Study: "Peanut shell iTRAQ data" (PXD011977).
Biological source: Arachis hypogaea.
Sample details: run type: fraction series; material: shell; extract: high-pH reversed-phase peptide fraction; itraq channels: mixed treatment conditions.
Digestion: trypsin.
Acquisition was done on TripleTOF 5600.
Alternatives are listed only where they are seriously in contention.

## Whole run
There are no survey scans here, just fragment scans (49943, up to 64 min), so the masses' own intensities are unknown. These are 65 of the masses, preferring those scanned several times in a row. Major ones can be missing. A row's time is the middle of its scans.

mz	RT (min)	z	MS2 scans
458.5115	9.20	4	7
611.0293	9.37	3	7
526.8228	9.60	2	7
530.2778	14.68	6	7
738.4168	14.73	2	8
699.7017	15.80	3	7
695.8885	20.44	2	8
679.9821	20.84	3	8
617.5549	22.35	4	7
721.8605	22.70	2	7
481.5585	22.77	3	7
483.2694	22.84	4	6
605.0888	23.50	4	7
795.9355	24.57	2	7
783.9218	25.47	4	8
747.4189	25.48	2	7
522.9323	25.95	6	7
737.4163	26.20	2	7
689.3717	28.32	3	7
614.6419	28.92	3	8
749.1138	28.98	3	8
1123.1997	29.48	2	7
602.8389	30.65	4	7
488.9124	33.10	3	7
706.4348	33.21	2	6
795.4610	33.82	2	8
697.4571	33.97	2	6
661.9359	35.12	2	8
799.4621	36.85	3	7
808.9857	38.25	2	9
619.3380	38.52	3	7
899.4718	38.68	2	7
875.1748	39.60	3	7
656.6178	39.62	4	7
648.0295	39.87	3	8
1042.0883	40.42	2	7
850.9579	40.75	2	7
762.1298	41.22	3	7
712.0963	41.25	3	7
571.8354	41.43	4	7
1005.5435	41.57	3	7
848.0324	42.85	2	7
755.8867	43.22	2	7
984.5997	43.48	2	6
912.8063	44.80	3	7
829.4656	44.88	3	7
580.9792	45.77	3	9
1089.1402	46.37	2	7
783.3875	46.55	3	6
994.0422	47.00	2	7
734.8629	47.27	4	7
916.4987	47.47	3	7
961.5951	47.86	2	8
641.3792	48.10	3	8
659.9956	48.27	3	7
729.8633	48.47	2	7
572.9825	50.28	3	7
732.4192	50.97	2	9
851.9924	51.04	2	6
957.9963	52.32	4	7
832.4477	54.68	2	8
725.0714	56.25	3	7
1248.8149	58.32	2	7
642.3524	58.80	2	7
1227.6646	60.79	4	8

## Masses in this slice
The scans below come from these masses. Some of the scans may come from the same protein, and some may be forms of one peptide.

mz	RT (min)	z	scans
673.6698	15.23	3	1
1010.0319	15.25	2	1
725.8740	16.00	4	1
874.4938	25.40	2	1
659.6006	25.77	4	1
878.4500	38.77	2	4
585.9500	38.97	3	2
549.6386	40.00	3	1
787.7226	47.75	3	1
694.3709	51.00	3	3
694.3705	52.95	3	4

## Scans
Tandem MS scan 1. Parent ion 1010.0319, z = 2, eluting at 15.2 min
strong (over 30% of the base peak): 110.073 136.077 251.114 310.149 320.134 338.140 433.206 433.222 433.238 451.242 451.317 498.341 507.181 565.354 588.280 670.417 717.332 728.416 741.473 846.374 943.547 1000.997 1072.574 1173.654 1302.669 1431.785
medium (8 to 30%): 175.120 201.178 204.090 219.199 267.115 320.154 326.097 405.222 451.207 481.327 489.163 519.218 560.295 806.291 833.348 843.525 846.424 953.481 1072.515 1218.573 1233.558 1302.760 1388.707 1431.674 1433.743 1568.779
Marked peaks: y1 at 175.120, y4 at 498.341, y6 at 670.417, y7 at 741.473, y9 at 943.547, y11 at 1173.654, y12 at 1302.669, y14 at 1568.779, y17++ at 953.481, b2 at 251.114, b3 at 338.140, b5 at 588.280, b6 at 717.332, b7 at 846.374, b3-H2O at 320.134, b4-H2O at 433.222, a3 at 310.149, a5 at 560.295, precursor-H2O++ at 1000.997, imm. H at 110.073
Potential peptides:
1) (+42.01)-AHSIHEETETTAATPLLR 99%

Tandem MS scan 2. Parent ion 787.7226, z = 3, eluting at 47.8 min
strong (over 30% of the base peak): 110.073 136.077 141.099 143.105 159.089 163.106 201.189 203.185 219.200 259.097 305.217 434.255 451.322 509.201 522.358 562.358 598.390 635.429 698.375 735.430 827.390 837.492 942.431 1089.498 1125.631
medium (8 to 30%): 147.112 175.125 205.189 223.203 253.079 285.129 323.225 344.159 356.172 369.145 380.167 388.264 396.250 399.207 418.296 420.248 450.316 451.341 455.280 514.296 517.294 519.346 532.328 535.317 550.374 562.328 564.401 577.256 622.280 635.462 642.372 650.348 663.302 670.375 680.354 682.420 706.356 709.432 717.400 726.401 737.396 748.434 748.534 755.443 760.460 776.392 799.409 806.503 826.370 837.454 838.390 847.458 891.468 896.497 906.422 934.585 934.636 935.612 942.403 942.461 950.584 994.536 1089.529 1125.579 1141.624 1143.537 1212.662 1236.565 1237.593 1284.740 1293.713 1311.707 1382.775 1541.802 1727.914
Marked peaks: y1 at 451.322, y2 at 598.390, y6 at 994.536, y7 at 1125.579, b1 at 434.255, b3 at 698.375, b5 at 942.431, b6 at 1089.498, b7 at 1236.565, b2-H2O at 517.294, b3-H2O at 680.354, a3 at 670.375, AHF internal at 356.172, imm. H at 110.073, imm. Y at 136.077
Potential peptides:
1) (+304.21)-ETYEDFFMGMAHFK(+304.21) 99%

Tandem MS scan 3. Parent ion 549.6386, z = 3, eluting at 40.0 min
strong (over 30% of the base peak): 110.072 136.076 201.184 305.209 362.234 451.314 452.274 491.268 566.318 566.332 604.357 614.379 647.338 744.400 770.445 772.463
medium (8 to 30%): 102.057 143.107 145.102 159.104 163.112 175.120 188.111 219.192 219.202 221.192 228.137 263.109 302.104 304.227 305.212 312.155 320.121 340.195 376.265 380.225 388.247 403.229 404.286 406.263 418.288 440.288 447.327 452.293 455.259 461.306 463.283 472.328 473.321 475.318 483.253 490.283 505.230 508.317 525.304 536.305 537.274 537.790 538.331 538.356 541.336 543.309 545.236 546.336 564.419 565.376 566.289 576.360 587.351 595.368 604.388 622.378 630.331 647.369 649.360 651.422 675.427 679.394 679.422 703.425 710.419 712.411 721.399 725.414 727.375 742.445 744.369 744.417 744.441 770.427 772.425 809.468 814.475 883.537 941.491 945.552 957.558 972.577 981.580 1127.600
Marked peaks: y1 at 175.120, y3 at 403.229, y6 at 744.400, b1 at 362.234, b2 at 475.318, b3 at 604.357, b4 at 703.425, y5-NH3 at 630.331, y6-NH3 at 727.375, b5-H2O at 772.463, a2 at 447.327, a3 at 576.360, cleaved tag at 305.212
Potential peptides:
1) (+304.21)-GLEVSIPPFIDR 99%

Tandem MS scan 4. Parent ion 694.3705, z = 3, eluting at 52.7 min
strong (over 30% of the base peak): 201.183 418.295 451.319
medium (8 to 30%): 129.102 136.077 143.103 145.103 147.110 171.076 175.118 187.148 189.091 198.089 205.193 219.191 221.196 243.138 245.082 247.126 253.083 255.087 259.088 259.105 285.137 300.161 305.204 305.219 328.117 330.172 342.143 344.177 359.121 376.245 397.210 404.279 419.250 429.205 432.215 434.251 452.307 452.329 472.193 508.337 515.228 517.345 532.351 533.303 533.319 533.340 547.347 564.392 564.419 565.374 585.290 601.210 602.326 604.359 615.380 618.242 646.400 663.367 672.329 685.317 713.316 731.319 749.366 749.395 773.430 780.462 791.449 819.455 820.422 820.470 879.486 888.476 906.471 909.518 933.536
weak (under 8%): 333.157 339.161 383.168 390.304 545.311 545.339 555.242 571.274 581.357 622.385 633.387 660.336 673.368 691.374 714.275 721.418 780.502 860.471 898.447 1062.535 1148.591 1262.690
Marked peaks: y1 at 175.118, y5 at 602.326, y6 at 749.395, y7 at 820.422, y11 at 1262.690, b1 at 418.295, b2 at 533.319, b3 at 604.359, b5 at 819.455, b6 at 906.471, b8 at 1148.591, y5-NH3 at 585.290, b6-H2O at 888.476, a1 at 390.304, a5 at 791.449
Potential peptides:
1) (+304.21)-LN(+0.98)ASQSLELAFNIAER 90%

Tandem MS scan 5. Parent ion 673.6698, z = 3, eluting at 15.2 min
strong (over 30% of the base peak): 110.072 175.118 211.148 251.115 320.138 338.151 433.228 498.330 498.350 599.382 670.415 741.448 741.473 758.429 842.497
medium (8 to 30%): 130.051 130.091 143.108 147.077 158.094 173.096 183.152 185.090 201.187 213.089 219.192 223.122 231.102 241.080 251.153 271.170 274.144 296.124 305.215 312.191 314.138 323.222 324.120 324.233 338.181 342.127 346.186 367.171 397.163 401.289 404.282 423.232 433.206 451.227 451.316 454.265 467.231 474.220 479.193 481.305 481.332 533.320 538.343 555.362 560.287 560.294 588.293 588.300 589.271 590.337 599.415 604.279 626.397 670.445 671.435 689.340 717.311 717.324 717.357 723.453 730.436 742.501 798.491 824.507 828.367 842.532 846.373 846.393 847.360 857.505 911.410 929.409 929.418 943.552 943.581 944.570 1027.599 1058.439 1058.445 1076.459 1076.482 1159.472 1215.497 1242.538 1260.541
Same neutral mass as scan 1, in a different charge state and at about the same time. Recurring here: that scan's b5, b6, b7, y1, y4, y6, y7 and y9.
Marked peaks: y1 at 175.118, y3 at 401.289, y4 at 498.330, y5 at 599.382, y6 at 670.415, y7 at 741.473, y8 at 842.497, y9 at 943.552, b2 at 251.115, b3 at 338.151, b4 at 451.227, b5 at 588.293, b6 at 717.324, b7 at 846.373, b8++ at 474.220, b9 at 1076.459, b10++ at 589.271, y1-NH3 at 158.094, y4-NH3 at 481.305, y7-H2O at 723.453, y8-H2O at 824.507, b3-H2O at 320.138, b4-H2O at 433.228, b7-H2O at 828.367, b8-H2O at 929.409, b9-H2O at 1058.445, b11-H2O at 1260.541, a2 at 223.122, a4 at 423.232, a5 at 560.294, TPL internal at 312.191, HSI internal at 338.181, imm. H at 110.072
Potential peptides:
1) (+42.01)-AHSIHEETETTAATPLLR 99%

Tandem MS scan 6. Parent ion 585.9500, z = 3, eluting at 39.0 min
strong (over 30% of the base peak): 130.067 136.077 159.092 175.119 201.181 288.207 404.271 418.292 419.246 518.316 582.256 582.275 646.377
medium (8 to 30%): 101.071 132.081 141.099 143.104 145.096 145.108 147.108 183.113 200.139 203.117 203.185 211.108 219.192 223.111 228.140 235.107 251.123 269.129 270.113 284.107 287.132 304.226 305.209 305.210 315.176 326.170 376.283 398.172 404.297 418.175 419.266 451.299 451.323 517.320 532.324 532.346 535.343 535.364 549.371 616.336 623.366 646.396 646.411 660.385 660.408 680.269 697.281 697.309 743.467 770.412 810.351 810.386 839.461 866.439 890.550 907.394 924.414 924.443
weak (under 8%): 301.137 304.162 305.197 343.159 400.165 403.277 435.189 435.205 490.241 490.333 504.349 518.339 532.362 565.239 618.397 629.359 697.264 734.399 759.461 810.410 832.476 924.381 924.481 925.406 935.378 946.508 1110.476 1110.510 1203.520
Marked peaks: y1 at 175.119, y2 at 304.162, y3 at 435.205, y4 at 582.275, y5 at 697.309, y6 at 810.386, y7 at 924.414, y8 at 1110.510, b2 at 518.316, b3 at 646.377, b4 at 832.476, b5 at 946.508, y2-NH3 at 287.132, y3-NH3 at 418.175, y4-NH3 at 565.239, y5-NH3 at 680.269, y7-NH3 at 907.394, b3-NH3 at 629.359, a1 at 376.283, a2 at 490.333, a3 at 618.397, imm. Q at 101.071, imm. W at 159.092
Potential peptides:
1) (+304.21)-VNQWNLDFMER 99%

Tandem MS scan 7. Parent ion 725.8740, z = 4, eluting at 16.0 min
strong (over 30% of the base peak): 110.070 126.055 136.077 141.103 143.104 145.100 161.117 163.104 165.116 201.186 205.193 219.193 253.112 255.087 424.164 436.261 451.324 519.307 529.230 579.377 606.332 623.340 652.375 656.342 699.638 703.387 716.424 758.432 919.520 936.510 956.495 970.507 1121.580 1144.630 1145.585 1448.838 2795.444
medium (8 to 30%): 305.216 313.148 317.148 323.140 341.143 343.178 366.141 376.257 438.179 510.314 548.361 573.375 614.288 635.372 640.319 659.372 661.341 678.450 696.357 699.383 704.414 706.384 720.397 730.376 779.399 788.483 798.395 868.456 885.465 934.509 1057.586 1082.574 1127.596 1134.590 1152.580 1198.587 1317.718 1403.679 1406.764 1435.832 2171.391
Marked peaks: -
Potential peptides: none found

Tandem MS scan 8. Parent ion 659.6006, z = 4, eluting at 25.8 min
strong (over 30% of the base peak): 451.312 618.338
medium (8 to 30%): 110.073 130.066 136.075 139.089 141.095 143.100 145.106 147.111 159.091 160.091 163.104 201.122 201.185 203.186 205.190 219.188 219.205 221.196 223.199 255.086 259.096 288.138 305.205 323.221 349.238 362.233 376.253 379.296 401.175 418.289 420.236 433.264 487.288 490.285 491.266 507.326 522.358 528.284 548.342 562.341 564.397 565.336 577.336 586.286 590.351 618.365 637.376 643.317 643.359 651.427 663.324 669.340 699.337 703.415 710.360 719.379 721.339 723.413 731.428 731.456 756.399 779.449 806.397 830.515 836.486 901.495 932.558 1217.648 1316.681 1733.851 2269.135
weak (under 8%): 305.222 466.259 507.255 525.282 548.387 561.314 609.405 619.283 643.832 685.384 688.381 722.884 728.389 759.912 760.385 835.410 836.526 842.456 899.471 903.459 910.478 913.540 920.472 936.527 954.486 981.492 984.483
Marked peaks: y1 at 451.312, y2 at 564.397, y5 at 836.526, y6++ at 487.288, y8 at 1217.648, y10++ at 710.360, y11++ at 759.912, y13++ at 903.459, b1 at 362.233, b2 at 433.264, b3 at 490.285, b4 at 618.338, b5 at 731.428, b6 at 830.515, b7-H2O at 913.540, a4 at 590.351, imm. H at 110.073, imm. W at 159.091
Potential peptides:
1) (+304.21)-GAGQIVTWVSDPM(+15.99)HGNTIK(+304.21) 99%

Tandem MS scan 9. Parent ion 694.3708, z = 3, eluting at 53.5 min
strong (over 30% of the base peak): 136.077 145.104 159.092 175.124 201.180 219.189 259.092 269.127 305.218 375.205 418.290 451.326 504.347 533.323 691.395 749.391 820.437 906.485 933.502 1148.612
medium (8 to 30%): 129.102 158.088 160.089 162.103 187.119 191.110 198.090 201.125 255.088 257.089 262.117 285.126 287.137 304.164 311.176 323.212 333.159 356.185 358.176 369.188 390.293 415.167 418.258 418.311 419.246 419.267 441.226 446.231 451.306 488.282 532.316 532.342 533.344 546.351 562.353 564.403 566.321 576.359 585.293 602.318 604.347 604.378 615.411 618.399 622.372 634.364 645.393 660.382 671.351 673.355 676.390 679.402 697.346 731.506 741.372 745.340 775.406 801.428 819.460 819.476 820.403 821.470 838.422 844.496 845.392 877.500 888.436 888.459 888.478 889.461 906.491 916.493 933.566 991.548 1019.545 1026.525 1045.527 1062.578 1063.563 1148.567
Same precursor as scan 4. Recurring here: that scan's b1, b2, b5, b6, b8, y5, y6 and y7.
Marked peaks: y2 at 304.164, y3 at 375.205, y4 at 488.282, y5 at 602.318, y6 at 749.391, y7 at 820.437, y8 at 933.502, y9 at 1062.578, b1 at 418.290, b2 at 533.323, b4 at 691.395, b5 at 819.460, b6 at 906.485, b8 at 1148.612, y2-NH3 at 287.137, y3-NH3 at 358.176, y5-NH3 at 585.293, y8-NH3 at 916.493, y9-NH3 at 1045.527, b5-H2O at 801.428, b6-H2O at 888.478, b6-NH3 at 889.461, a3 at 576.359, AFN internal at 333.159
Potential peptides:
1) (+304.21)-LN(+0.98)ASQSLELAFNIAER 98%

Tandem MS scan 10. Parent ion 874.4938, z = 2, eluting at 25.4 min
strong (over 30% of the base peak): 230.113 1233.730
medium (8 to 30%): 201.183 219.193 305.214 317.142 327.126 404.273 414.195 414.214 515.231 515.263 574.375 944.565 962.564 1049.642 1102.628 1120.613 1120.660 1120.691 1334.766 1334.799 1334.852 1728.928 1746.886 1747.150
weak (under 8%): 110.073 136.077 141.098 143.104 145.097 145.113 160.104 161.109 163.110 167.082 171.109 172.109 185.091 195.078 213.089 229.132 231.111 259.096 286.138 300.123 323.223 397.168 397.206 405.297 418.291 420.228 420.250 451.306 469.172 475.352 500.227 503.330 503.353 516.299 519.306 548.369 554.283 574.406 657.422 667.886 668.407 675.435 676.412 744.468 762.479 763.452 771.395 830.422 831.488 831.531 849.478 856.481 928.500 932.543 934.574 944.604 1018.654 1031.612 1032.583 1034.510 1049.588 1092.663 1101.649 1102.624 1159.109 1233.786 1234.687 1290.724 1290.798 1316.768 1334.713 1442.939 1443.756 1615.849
Marked peaks: y2 at 230.113, y3 at 317.142, y4 at 414.195, b1 at 404.273, b2 at 503.353, b3 at 574.375, b4 at 675.435, b5 at 762.479, b7 at 962.564, b9 at 1120.660, b10 at 1233.730, b11 at 1334.799, y2-NH3 at 213.089, y3-NH3 at 300.123, y4-NH3 at 397.168, b4-H2O at 657.422, b5-H2O at 744.468, b6-H2O at 831.488, b7-H2O at 944.565, b8-H2O at 1031.612, b9-H2O at 1102.628, b11-H2O at 1316.768, a2 at 475.352, TPS internal at 286.138, cleaved tag at 305.214
Potential peptides:
1) (+304.21)-VVATSSISAITPSPN 99%

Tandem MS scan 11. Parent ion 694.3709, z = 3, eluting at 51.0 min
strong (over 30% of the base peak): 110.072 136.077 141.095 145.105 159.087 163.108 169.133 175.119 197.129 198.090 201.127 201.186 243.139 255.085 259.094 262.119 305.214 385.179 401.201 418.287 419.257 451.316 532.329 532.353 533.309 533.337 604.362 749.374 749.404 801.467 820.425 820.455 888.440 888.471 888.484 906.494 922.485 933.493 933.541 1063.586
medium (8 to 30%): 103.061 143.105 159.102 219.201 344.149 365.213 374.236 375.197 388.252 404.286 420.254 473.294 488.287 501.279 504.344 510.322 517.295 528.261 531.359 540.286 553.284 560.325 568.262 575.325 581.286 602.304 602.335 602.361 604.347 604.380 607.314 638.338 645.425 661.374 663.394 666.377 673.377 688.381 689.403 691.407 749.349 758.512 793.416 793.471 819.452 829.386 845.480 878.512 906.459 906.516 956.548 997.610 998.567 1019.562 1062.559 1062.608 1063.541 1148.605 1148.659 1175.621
The same precursor as scan 9, but 2 min earlier. The peaks in common include scan 9's b5, b6, b8, y3, y4, y6, y7 and y9.
Marked peaks: y1 at 175.119, y3 at 375.197, y4 at 488.287, y5 at 602.335, y6 at 749.404, y7 at 820.425, y9 at 1062.559, y10 at 1175.621, b3 at 604.362, b5 at 819.452, b6 at 906.494, b7 at 1019.562, b8 at 1148.605, b4-H2O at 673.377, b6-H2O at 888.471, precursor-H2O+++ at 688.381, cleaved tag at 305.214
Potential peptides:
1) (+304.21)-LN(+0.98)ASQSLELAFNIAER 98%

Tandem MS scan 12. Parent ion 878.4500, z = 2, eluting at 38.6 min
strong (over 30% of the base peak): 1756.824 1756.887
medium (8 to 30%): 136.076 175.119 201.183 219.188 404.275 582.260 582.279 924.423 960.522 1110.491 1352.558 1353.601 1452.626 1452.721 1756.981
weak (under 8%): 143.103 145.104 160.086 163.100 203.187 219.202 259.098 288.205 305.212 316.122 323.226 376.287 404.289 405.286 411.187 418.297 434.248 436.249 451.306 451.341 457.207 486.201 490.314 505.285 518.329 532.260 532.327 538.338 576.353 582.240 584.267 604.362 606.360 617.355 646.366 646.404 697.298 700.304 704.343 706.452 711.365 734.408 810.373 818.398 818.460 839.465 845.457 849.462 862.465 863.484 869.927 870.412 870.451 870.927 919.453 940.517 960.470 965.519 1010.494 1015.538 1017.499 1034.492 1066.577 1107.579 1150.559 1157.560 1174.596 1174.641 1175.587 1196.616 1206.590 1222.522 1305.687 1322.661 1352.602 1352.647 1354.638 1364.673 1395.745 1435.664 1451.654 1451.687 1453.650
Same neutral mass as scan 6, in a different charge state and at about the same time. The peaks in common include scan 6's b2, y1, y4, y5, y6, y7 and y8.
Marked peaks: y1 at 175.119, y4 at 582.279, y5 at 697.298, y6 at 810.373, y7 at 924.423, y8 at 1110.491, y10 at 1352.602, b1 at 404.275, b2 at 518.329, b7 at 1174.596, b9 at 1452.721, a1 at 376.287, precursor-NH3++ at 869.927, cleaved tag at 305.212
Potential peptides:
1) (+304.21)-VNQWNLDFMER 90%

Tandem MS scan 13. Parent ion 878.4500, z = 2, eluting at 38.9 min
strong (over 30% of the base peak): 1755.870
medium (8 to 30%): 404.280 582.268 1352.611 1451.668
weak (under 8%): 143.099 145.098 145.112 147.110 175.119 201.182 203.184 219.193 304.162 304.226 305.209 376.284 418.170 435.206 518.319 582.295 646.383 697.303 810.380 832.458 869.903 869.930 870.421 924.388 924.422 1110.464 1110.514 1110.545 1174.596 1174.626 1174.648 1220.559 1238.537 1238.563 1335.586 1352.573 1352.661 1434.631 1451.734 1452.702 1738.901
The same precursor as scan 12 and at about the same time. The peaks in common include scan 12's b9, y1, y4, y5, y6, y7, y8 and y10.
Marked peaks: y1 at 175.119, y2 at 304.162, y3 at 435.206, y4 at 582.268, y5 at 697.303, y6 at 810.380, y7 at 924.422, y8 at 1110.514, y9 at 1238.563, y10 at 1352.611, b1 at 404.280, b2 at 518.319, b3 at 646.383, b4 at 832.458, b7 at 1174.626, b9 at 1452.702, y3-NH3 at 418.170, y9-H2O at 1220.559, y10-NH3 at 1335.586, a1 at 376.284, precursor-NH3++ at 869.930, precursor at 1755.870
Potential peptides:
1) (+304.21)-VNQWNLDFMER 99%

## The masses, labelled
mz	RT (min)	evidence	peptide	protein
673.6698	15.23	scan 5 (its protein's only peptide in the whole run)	(+42.01)-AHSIHEETETTAATPLLR	Molybdate transporter (A0A444XCQ8) (rests on one peptide)
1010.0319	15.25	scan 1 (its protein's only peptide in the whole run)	(+42.01)-AHSIHEETETTAATPLLR	Molybdate transporter (A0A444XCQ8) (rests on one peptide)
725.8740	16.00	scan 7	unknown	-
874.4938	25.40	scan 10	(+304.21)-VVATSSISAITPSPN	NAD-dependent epimerase/dehydratase domain-containing protein (A0A445EVS5)
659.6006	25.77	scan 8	(+304.21)-GAGQIVTWVSDPM(+15.99)HGNTIK(+304.21)	Phospho-2-dehydro-3-deoxyheptonate aldolase (A0A445BAL3)
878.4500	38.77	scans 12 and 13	(+304.21)-VNQWNLDFMER	a variant or close relative of Phospho-2-dehydro-3-deoxyheptonate aldolase (A0A445BAL3)
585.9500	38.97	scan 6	(+304.21)-VNQWNLDFMER	a variant or close relative of Phospho-2-dehydro-3-deoxyheptonate aldolase (A0A445BAL3)
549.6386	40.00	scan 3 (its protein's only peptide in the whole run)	(+304.21)-GLEVSIPPFIDR	Shikimate O-hydroxycinnamoyltransferase (A0A444XC78) (rests on one peptide)
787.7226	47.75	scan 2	(+304.21)-ETYEDFFMGMAHFK(+304.21)	NAD-dependent epimerase/dehydratase domain-containing protein (A0A445EVS5)
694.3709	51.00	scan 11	(+304.21)-LN(+0.98)ASQSLELAFNIAER	Phospho-2-dehydro-3-deoxyheptonate aldolase (A0A445BAL3)
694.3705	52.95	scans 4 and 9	(+304.21)-LN(+0.98)ASQSLELAFNIAER	Phospho-2-dehydro-3-deoxyheptonate aldolase (A0A445BAL3)

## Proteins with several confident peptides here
- Scans 2 and 10: 2 peptides of NAD-dependent epimerase/dehydratase domain-containing protein (Ahy_A01g004331, A0A445EVS5). These scans cover residues 120-134 and 214-227 of its 319 residues.
- Scans 4, 6, 8, 9, 11, 12 and 13: 3 peptides of Phospho-2-dehydro-3-deoxyheptonate aldolase (Ahy_A10g050833, A0A445BAL3) or of its close relatives.